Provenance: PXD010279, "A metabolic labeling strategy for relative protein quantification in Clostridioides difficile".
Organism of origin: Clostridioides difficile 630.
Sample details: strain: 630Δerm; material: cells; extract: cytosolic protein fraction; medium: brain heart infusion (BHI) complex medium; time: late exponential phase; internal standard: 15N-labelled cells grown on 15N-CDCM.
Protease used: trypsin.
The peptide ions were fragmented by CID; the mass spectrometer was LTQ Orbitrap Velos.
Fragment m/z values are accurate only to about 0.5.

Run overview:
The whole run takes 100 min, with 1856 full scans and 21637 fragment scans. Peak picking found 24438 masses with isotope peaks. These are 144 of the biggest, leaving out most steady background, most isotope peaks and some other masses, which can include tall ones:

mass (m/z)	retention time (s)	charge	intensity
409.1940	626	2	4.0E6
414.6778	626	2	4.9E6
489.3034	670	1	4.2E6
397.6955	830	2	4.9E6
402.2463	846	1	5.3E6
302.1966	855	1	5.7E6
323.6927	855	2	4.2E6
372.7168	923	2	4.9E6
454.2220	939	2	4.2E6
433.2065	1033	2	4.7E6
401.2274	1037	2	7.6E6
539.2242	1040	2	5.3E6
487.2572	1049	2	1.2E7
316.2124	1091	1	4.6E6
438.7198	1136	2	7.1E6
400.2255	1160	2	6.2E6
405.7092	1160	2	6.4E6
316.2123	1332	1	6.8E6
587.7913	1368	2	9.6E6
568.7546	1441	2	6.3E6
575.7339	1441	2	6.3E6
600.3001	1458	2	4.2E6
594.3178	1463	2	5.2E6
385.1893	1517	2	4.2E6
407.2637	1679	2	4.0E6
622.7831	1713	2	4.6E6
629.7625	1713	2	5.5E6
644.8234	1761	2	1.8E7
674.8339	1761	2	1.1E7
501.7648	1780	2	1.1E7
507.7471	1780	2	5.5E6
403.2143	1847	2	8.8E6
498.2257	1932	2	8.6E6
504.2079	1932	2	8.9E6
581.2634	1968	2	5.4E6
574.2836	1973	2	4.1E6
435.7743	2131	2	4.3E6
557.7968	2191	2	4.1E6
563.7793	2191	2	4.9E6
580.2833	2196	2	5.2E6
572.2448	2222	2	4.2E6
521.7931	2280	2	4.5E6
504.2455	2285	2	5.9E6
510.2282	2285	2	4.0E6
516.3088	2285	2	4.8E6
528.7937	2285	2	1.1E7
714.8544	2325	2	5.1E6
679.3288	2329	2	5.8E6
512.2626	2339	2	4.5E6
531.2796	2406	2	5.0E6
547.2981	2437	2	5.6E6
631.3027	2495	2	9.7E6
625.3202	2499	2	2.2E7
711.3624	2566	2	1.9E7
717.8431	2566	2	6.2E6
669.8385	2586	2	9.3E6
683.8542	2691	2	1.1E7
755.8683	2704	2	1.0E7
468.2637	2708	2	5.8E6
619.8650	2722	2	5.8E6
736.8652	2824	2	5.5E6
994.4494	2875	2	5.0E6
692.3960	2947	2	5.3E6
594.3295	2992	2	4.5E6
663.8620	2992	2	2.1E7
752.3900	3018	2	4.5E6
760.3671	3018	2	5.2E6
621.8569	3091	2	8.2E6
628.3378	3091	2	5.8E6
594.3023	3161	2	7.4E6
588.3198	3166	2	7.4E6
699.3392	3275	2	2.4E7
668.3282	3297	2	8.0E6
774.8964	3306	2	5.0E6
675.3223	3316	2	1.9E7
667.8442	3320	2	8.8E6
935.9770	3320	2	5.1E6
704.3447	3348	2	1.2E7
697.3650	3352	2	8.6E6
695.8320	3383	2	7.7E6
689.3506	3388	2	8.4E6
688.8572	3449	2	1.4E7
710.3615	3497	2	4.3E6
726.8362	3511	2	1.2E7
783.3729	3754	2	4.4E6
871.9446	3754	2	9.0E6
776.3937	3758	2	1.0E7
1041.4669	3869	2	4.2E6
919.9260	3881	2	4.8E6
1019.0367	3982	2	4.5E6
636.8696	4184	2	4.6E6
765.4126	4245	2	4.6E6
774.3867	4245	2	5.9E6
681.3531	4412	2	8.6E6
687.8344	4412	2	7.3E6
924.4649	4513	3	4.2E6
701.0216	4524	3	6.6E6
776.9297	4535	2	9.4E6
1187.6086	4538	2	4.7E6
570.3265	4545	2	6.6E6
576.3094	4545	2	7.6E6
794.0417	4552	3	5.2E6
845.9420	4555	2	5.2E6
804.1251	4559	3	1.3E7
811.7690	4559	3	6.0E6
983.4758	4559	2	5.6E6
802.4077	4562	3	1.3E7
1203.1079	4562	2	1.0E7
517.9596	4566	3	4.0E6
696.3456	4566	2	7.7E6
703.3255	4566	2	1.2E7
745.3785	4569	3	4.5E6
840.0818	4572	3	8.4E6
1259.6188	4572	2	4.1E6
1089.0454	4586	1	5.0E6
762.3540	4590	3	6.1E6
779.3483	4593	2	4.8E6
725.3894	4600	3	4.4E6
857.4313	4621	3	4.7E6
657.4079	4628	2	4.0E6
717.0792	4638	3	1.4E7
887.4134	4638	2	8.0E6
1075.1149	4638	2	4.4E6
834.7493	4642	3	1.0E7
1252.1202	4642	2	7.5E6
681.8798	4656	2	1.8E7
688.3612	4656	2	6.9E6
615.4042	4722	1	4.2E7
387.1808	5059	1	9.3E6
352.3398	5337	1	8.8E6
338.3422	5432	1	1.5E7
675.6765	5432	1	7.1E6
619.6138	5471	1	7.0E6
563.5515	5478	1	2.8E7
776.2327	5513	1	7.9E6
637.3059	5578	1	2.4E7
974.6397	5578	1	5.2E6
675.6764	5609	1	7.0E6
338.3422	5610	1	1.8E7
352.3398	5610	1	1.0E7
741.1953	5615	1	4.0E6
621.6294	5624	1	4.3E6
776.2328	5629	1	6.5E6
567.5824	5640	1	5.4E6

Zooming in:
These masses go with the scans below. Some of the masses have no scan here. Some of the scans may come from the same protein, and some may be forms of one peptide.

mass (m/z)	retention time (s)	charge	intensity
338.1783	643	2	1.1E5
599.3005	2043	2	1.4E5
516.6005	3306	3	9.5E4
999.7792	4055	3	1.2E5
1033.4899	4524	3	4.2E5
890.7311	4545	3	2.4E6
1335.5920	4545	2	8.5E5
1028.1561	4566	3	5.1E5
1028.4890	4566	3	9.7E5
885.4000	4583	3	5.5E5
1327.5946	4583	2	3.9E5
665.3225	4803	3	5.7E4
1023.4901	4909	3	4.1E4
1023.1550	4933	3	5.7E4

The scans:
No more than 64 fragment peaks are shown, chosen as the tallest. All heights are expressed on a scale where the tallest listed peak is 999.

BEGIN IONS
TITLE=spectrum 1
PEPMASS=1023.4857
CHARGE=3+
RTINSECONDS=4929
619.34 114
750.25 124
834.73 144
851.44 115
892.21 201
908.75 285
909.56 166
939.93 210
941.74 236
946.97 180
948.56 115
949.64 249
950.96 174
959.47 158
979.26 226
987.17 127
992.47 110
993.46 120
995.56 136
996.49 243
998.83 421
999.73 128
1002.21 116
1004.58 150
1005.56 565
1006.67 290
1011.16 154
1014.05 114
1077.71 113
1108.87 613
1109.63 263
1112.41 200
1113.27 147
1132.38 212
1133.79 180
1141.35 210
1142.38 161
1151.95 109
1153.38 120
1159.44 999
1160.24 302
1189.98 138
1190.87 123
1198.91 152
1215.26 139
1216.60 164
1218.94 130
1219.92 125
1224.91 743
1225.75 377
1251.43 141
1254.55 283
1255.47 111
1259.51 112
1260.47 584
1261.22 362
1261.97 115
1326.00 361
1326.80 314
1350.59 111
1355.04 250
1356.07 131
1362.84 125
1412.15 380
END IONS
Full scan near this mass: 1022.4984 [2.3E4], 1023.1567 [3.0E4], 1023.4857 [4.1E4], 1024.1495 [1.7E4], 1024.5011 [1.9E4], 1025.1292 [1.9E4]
Annotation:
- y_18++, 998.83
- y_20++ +YG, 1108.87
- y_21++ +T, 1159.44
- y_22++ +M, 1224.91
- y_23++ +A, 1260.47
- y_24++ +M, 1326.00
- b_6, 619.34
- b_7 +M, 750.25
- b_8 +T, 851.44
- b_9-H2O, 996.49
What it could be:
  DLGMMAMTYGNVYVAQVAMGADKN[Deamidated]QFIK selected as M+1 | uncertain
  DLGMMAMTYGN[Deamidated]VYVAQVAMGADKNQFIK selected as M+1 | outside chance
  DLGMMAMTYGNVYVAQVAMGADKNQ[Deamidated]FIK selected as M+1 | outside chance
  DLGMMAMTYGNVYVAQ[Deamidated]VAMGADKNQFIK selected as M+1 | outside chance
Protein: Pyruvate:ferredoxin oxidoreductase (pfo, Q183B6)

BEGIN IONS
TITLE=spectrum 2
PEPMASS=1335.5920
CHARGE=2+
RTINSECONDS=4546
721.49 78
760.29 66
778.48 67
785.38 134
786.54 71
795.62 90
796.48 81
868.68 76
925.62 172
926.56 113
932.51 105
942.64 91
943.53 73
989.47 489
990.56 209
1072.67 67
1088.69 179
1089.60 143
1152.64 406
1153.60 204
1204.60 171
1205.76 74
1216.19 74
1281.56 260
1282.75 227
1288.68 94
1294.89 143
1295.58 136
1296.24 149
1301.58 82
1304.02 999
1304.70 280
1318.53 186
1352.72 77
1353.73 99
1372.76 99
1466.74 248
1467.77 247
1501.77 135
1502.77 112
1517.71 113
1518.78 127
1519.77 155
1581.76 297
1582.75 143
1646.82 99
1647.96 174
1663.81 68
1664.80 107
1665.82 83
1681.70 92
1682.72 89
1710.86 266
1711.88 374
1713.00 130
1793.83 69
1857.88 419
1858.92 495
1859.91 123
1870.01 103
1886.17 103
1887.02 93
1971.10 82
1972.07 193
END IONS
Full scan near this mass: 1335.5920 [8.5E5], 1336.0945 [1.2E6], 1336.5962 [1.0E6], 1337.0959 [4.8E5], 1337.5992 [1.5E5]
Annotation:
- y_7, 785.38
- y_8 +F, 932.51
- y_9 +G, 989.47
- y_10 +Y, 1152.64
- y_11 +E, 1281.56
- y_12 +A, 1352.72
- y_13 +N, 1466.74
- y_14 +D, 1581.76
- y_15 +E, 1710.86
- y_16 +F, 1857.88
- y_17 +L, 1971.10
- b_10, 1089.60
- b_11 +D, 1204.60
- b_12 +N, 1318.53
- b_14 +AE, 1518.78
- b_15 +Y, 1681.70
- b_9-H2O, 942.64
- b_10-NH3, 1072.67
- b_12-NH3, 1301.58
- b_14-NH3, 1501.77
- b_15-H2O, 1663.81
- b_15-NH3, 1664.80
- y_7 M+1, 786.54
- y_9 M+1, 990.56
- y_10 M+1, 1153.60
- b_11 M+1, 1205.76
- y_11 M+1, 1282.75
- y_13 M+1, 1467.77
- b_14-NH3 M+1, 1502.77
- y_14 M+1, 1582.75
- b_15-NH3 M+1, 1665.82
- b_15 M+1, 1682.72
- y_16 M+1, 1858.92
What it could be:
  GPSWANSLFEDNAEYGFGM[Oxidation]YTAVK | probable
Protein: Pyruvate:ferredoxin oxidoreductase (pfo, Q183B6)

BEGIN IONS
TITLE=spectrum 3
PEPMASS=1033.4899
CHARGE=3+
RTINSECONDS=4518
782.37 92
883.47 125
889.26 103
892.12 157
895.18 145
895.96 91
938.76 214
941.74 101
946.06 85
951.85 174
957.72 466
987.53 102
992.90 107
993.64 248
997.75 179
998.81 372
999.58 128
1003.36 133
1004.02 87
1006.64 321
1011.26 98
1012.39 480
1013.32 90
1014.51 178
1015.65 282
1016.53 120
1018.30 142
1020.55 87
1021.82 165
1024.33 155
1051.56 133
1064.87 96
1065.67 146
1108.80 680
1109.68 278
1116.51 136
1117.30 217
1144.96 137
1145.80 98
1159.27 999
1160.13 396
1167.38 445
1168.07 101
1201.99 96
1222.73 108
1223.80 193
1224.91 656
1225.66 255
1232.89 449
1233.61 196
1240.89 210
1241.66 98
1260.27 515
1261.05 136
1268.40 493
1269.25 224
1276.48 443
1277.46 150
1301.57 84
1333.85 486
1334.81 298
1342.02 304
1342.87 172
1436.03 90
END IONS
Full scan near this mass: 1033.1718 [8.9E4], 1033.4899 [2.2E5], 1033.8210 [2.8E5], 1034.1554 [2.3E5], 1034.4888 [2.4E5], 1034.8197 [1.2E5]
Annotation:
- y_9, 1020.55
- y_11 +AM, 1222.73
- y_16++, 892.12
- y_17++ +V, 941.74
- y_18++ +N, 998.81
- y_20++ +YG, 1108.80
- y_21++ +T, 1159.27
- y_22++ +M, 1224.91
- y_23++ +A, 1260.27
- y_24++ +M[Oxidation], 1333.85
- y_26+++ +GM[Oxidation], 957.72
- b_7, 782.37
- b_23++, 1225.66
What it could be:
  DLGM[Oxidation]M[Oxidation]AMTYGNVYVAQVAMGADKNQFIK | uncertain
  DLGM[Oxidation]MAM[Oxidation]TYGNVYVAQVAMGADKNQFIK | outside chance
  DLGMM[Oxidation]AM[Oxidation]TYGNVYVAQVAMGADKNQFIK | outside chance
Protein: Pyruvate:ferredoxin oxidoreductase (pfo, Q183B6), if the peptide is right

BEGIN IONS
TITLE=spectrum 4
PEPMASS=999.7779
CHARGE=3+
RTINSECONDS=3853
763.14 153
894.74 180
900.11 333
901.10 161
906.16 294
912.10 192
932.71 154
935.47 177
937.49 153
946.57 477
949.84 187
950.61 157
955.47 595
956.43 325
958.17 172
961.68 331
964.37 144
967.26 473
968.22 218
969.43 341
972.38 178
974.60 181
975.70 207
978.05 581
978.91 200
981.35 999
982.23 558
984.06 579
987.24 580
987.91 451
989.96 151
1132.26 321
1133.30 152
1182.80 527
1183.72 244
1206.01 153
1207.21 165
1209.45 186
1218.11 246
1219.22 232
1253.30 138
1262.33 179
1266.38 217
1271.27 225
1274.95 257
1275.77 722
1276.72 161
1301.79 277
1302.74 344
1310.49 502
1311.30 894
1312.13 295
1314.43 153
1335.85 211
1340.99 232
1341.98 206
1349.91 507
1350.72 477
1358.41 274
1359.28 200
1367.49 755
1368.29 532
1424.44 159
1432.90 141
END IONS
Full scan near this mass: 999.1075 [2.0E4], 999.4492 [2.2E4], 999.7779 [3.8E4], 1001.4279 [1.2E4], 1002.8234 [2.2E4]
Annotation:
- b_20++, 975.70
What it could be:
  MMIANATGCSSIWGASAPSIPYTCNHEGK | uncertain
Protein: Pyruvate:ferredoxin oxidoreductase (pfo, Q183B6), if the peptide is right

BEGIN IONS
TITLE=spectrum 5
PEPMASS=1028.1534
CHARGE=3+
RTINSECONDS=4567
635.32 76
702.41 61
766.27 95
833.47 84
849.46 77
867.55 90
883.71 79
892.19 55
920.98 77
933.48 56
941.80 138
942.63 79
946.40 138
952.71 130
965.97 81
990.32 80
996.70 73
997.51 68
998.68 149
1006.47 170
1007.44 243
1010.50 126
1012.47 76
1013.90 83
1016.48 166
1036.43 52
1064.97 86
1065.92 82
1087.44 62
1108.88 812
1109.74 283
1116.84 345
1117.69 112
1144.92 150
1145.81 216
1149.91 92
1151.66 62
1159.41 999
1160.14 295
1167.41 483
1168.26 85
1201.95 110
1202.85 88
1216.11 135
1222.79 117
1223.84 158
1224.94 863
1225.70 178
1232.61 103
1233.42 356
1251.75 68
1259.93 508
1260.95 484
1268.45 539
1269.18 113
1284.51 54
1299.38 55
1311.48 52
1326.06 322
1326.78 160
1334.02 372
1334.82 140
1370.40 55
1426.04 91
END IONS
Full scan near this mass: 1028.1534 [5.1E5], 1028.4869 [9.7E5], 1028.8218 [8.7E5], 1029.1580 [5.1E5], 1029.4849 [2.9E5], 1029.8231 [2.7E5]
Annotation:
- y_10, 1151.66
- y_11 +A, 1222.79
- y_16++, 892.19
- y_17++ +V, 941.80
- y_18++ +N, 998.68
- y_20++ +YG, 1108.88
- y_21++ +T, 1159.41
- y_22++ +M, 1224.94
- y_23++ +A, 1259.93
- y_24++ +M[Oxidation], 1334.02
- b_6, 635.32
- b_7 +M, 766.27
- b_10 +TYG, 1087.44
- b_8-H2O, 849.46
- b_9-H2O, 1012.47
What it could be:
  DLGMM[Oxidation]AMTYGNVYVAQVAMGADKNQFIK | uncertain
  DLGM[Oxidation]MAMTYGNVYVAQVAMGADKNQFIK | uncertain
  DLGMMAM[Oxidation]TYGNVYVAQVAMGADKNQFIK | outside chance
Protein: Pyruvate:ferredoxin oxidoreductase (pfo, Q183B6)

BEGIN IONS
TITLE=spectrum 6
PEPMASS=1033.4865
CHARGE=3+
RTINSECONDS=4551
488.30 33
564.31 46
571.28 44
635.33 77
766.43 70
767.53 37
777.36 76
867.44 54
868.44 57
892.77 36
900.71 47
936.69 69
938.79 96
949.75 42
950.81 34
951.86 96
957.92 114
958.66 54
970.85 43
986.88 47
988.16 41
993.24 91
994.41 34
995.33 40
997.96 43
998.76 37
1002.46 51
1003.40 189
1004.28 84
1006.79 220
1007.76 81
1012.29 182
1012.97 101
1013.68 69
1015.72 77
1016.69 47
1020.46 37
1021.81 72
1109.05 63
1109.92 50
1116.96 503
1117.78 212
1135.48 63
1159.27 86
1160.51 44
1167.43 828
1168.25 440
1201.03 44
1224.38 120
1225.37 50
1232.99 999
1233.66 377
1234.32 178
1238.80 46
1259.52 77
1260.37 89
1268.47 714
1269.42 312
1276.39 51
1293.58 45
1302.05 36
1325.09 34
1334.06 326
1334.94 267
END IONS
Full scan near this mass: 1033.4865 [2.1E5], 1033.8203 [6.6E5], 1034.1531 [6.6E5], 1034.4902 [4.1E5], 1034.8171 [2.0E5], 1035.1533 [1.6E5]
Annotation:
- y_6, 777.36
- y_9 +GAD, 1020.46
- y_11 +AM[Oxidation], 1238.80
- y_17++, 949.75
- y_18++ +N, 1006.79
- y_20++ +YG, 1116.96
- y_22++ +MT, 1232.99
- y_23++ +A, 1268.47
- y_24++ +M, 1334.06
- y_25+++ +M[Oxidation], 938.79
- b_5, 564.31
- b_6 +A, 635.33
- b_7 +M, 766.43
- b_8 +T, 867.44
- y_9-NH3, 1003.40
- b_9-H2O, 1012.29
- y_10 or y_21++, 1167.43
- b_7 M+1, 767.53
- y_9-NH3 M+1, 1004.28
What it could be:
  DLGM[Oxidation]MAMTYGNVYVAQVAM[Oxidation]GADKNQFIK | favoured
  DLGMM[Oxidation]AMTYGNVYVAQVAM[Oxidation]GADKNQFIK | outside chance
Protein: Pyruvate:ferredoxin oxidoreductase (pfo, Q183B6)

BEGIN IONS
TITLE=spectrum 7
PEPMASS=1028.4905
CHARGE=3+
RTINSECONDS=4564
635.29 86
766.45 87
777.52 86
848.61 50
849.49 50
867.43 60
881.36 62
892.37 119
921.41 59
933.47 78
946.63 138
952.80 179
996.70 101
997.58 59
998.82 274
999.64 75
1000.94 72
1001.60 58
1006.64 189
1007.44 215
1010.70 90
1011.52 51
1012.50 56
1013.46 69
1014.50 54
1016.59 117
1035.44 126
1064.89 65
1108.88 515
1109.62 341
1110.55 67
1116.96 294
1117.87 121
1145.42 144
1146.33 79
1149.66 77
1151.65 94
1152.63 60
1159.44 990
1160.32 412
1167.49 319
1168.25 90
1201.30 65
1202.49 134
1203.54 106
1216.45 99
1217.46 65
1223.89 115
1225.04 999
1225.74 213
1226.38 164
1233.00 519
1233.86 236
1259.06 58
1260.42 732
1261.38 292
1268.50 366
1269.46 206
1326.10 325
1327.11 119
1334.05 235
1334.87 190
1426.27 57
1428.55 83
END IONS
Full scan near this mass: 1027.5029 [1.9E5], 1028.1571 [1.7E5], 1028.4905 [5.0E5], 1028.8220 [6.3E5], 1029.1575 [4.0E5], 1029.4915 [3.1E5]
Annotation:
- y_6, 777.52
- y_10, 1151.65
- y_18++, 998.82
- y_20++ +YG, 1108.88
- y_21++ +T, 1159.44
- y_22++ +M, 1225.04
- y_23++ +A, 1260.42
- y_24++ +M, 1326.10
- b_6, 635.29
- b_7 +M, 766.45
- b_8 +T, 867.43
- b_11 +YGN, 1201.30
- b_16++, 881.36
- b_9-H2O, 1012.50
- y_7 or y_16++, 892.37
- y_10 M+1, 1152.63
What it could be:
  DLGM[Oxidation]MAMTYGNVYVAQVAMGADKNQFIK selected as M+1 | outside chance
  DLGMM[Oxidation]AMTYGNVYVAQVAMGADKNQFIK selected as M+1 | outside chance
  DLGM[Oxidation]MAMTYGNVYVAQVAMGADKN[Deamidated]QFIK | outside chance
  DLGM[Oxidation]MAMTYGN[Deamidated]VYVAQVAMGADKNQFIK | outside chance
Protein: Pyruvate:ferredoxin oxidoreductase (pfo, Q183B6), if the peptide is right

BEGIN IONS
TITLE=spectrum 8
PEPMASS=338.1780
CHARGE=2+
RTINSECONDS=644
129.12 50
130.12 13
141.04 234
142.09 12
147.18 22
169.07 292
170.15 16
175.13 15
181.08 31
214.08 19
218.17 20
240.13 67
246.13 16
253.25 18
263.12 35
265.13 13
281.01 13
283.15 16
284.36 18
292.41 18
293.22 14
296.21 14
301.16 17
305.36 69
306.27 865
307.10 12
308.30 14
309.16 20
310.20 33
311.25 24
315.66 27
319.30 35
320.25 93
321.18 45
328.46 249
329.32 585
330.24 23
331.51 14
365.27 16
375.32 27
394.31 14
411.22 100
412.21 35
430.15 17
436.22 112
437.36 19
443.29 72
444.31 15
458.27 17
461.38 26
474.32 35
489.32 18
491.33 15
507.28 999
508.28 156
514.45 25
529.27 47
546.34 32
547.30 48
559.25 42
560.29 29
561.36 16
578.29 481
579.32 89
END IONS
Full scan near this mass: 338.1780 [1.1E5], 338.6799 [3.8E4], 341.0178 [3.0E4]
Annotation:
- y_1 +K, 147.18
- y_4 +AM[Oxidation]A, 436.22
- y_5 +A, 507.28
- y_6 +A, 578.29
- b_2 +PA, 169.07
- b_3 +A, 240.13
- b_6 +AM[Oxidation]A, 529.27
- y_1-H2O, 129.12
- a_2, 141.04
- precursor-H2O++, 329.32
- y_4 M+1, 437.36
- y_5 M+1, 508.28
- y_6 M+1, 579.32
What it could be:
  PAAAM[Oxidation]AK | secure
Protein: Pyruvate:ferredoxin oxidoreductase (pfo, Q183B6)

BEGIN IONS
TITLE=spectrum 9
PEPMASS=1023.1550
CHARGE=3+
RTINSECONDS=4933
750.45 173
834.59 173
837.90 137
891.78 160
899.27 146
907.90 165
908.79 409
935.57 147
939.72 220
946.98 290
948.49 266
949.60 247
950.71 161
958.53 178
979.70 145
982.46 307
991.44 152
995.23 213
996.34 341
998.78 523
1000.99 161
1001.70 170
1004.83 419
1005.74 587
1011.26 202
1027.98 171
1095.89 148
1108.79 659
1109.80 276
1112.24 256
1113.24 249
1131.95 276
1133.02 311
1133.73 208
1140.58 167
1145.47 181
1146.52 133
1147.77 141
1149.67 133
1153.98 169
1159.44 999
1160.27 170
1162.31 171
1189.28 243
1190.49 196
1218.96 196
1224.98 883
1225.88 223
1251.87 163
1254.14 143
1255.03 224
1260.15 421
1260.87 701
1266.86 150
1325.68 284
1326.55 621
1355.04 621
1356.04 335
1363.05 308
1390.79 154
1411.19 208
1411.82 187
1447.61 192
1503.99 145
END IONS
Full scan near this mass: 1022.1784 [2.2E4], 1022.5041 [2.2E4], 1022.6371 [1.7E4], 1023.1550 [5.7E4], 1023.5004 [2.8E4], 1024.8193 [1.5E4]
Annotation:
- y_18++, 998.78
- y_20++ +YG, 1108.79
- y_21++ +T, 1159.44
- y_22++ +M, 1224.98
- y_23++ +A, 1260.15
- y_24++ +M, 1325.68
- b_7, 750.45
- b_13, 1447.61
- b_18++, 958.53
- b_22++, 1145.47
- b_24++ +KN, 1266.86
- b_9-H2O, 996.34
What it could be:
  DLGMMAMTYGNVYVAQVAMGADKNQFIK selected as M+1 | favoured
  DLGMMAMTYGNVYVAQVAMGADKN[Deamidated]QFIK | outside chance
Protein: Pyruvate:ferredoxin oxidoreductase (pfo, Q183B6), if the peptide is right

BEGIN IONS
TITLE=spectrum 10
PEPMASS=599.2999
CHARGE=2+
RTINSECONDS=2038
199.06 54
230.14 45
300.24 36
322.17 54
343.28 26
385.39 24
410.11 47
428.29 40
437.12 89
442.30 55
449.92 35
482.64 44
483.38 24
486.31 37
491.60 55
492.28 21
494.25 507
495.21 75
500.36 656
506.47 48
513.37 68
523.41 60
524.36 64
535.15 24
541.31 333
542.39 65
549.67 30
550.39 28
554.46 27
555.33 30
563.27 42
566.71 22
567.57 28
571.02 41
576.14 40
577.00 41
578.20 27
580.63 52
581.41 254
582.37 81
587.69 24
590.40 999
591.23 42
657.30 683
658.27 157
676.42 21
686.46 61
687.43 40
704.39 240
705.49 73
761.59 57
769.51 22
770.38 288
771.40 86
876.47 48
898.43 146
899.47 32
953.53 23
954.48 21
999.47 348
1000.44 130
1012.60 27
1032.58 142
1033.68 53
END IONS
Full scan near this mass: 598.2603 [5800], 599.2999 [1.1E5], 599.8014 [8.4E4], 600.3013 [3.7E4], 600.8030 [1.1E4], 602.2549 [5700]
Annotation:
- y_2 +RM[Oxidation], 322.17
- y_3 +D, 437.12
- y_4 +G, 494.25
- y_5 +Y, 657.30
- y_6 +L, 770.38
- y_7 +Q, 898.43
- y_8 +T, 999.47
- y_8++, 500.36
- b_3 +VVT, 300.24
- b_4 +Q, 428.29
- b_5 +L, 541.31
- b_6 +Y, 704.39
- b_7 +G, 761.59
- b_8 +D, 876.47
- b_9 +R, 1032.58
- b_5-H2O, 523.41
- b_5-NH3, 524.36
- b_6-H2O, 686.46
- a_5, 513.37
- a_6, 676.42
- precursor-H2O++, 590.40
- y_4 M+1, 495.21
- b_5 M+1, 542.39
- y_5 M+1, 658.27
- b_6 M+1, 705.49
- y_6 M+1, 771.40
- y_7 M+1, 899.47
- y_8 M+1, 1000.44
- b_9 M+1, 1033.68
What it could be:
  VVTQLYGDRM[Oxidation] | secure
Protein: Pyruvate:ferredoxin oxidoreductase (pfo, Q183B6)

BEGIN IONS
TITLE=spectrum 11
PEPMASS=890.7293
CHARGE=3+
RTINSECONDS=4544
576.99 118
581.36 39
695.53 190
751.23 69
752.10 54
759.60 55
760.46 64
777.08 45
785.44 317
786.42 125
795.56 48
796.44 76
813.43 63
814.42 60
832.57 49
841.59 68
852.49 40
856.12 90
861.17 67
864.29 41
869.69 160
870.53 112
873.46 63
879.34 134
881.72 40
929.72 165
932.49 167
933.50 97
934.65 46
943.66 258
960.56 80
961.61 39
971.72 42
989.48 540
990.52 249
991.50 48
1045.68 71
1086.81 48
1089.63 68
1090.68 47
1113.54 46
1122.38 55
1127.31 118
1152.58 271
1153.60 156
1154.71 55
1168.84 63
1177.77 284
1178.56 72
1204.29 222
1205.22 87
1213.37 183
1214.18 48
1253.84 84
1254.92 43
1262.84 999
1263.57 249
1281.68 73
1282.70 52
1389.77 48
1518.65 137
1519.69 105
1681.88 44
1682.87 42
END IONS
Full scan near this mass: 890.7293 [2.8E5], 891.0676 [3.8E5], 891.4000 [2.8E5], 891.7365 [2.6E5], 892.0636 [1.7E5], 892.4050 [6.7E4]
The same neutral mass as scan 2, in a different charge state and at about the same time. The peaks in common include scan 2's b_10, b_14, b_15, y_7, y_8, y_9, y_10 and y_11.
Annotation:
- y_5, 581.36
- y_7 +GM[Oxidation], 785.44
- y_8 +F, 932.49
- y_9 +G, 989.48
- y_10 +Y, 1152.58
- y_10++, 576.99
- y_11 +E, 1281.68
- y_15++, 856.12
- y_16++ +F, 929.72
- b_8, 813.43
- b_9 +F, 960.56
- b_10 +E, 1089.63
- b_13 +DNA, 1389.77
- b_13++, 695.53
- b_14 +E, 1518.65
- b_15 +Y, 1681.88
- b_15++, 841.59
- b_17++ +GF, 943.66
- b_19++ +GM[Oxidation], 1045.68
- b_20++ +Y, 1127.31
- b_21++ +T, 1177.77
- b_22++ +A, 1213.37
- b_23++ +V, 1262.84
- y_11-H2O, 1263.57
- b_8-NH3, 796.44
- b_15-H2O++, 832.57
- b_22-H2O++, 1204.29
- b_23-H2O++, 1253.84
- y_7 M+1, 786.42
- y_8 M+1, 933.50
- b_9 M+1, 961.61
- y_9 M+1, 990.52
- b_10 M+1, 1090.68
- y_10 M+1, 1153.60
- y_11 M+1, 1282.70
- b_14 M+1, 1519.69
- b_15 M+1, 1682.87
What it could be:
  GPSWANSLFEDNAEYGFGM[Oxidation]YTAVK | secure
Protein: Pyruvate:ferredoxin oxidoreductase (pfo, Q183B6)

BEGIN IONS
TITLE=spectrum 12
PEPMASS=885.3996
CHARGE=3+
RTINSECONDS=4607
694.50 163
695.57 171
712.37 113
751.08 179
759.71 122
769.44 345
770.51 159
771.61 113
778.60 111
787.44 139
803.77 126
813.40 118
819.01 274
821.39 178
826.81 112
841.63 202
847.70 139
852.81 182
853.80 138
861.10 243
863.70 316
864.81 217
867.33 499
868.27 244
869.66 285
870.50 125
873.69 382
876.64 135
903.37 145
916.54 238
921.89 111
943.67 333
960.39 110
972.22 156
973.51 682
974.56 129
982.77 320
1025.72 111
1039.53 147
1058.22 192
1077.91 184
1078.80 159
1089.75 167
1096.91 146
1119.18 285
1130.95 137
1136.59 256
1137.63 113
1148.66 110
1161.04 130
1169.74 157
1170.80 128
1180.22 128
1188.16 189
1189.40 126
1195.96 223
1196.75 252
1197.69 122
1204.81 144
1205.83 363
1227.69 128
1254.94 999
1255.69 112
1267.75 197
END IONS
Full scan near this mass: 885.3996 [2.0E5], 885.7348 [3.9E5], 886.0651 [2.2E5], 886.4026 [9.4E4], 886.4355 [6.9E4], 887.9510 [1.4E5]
Against scan 11, this peptide measures about 15.99 Da lighter. The peaks in common include that scan's b_8, b_9, b_13++, b_15++ and b_17++. Shifted by that mass, divided by the ion's charge: scan 11's b_20++ to 1119.18, b_21++ to 1169.74, b_23++ to 1254.94, y_7 to 769.44, y_8 to 916.54.
Annotation:
- y_6, 712.37
- y_7 +G, 769.44
- y_8 +F, 916.54
- y_9 +G, 973.51
- y_10 +Y, 1136.59
- b_8, 813.40
- b_9 +F, 960.39
- b_13++, 695.57
- b_15++ +EY, 841.63
- b_17++ +GF, 943.67
- b_18++ +G, 972.22
- b_20++ +MY, 1119.18
- b_21++ +T, 1169.74
- b_23++ +AV, 1254.94
- y_7 M+1, 770.51
- y_9 M+1, 974.56
- y_10 M+1, 1137.63
What it could be:
  GPSWANSLFEDNAEYGFGMYTAVK | probable
Protein: Pyruvate:ferredoxin oxidoreductase (pfo, Q183B6)

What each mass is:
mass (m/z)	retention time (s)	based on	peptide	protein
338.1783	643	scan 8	PAAAM[Oxidation]AK	pfo
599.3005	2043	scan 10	VVTQLYGDRM[Oxidation]	pfo
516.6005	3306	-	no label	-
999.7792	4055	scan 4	MMIANATGCSSIWGASAPSIPYTCNHEGK (uncertain)	pfo, if the peptide is right
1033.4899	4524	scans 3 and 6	DLGM[Oxidation]MAMTYGNVYVAQVAM[Oxidation]GADKNQFIK (site uncertain)	pfo
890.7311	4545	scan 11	GPSWANSLFEDNAEYGFGM[Oxidation]YTAVK	pfo
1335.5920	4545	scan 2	GPSWANSLFEDNAEYGFGM[Oxidation]YTAVK	pfo
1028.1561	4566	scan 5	DLGMM[Oxidation]AMTYGNVYVAQVAMGADKNQFIK (site uncertain)	pfo
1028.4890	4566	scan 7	DLGM[Oxidation]MAMTYGNVYVAQVAMGADKNQFIK selected as M+1 (only a guess)	pfo, if the peptide is right
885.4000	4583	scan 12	GPSWANSLFEDNAEYGFGMYTAVK	pfo
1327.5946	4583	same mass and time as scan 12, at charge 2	GPSWANSLFEDNAEYGFGMYTAVK	pfo
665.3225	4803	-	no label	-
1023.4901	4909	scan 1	DLGMMAMTYGNVYVAQVAMGADKN[Deamidated]QFIK selected as M+1 (uncertain)	pfo
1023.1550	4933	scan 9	DLGMMAMTYGNVYVAQVAMGADKNQFIK selected as M+1 (uncertain)	pfo, if the peptide is right

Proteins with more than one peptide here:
- Scans 1, 2, 5, 6, 8, 10, 11 and 12: 4 peptides of Pyruvate:ferredoxin oxidoreductase (pfo, Q183B6). These scans cover residues 826-835, 864-887, 1017-1023 and 1035-1062 of its 1179 residues. Scans 3, 4, 7 and 9 may belong here too.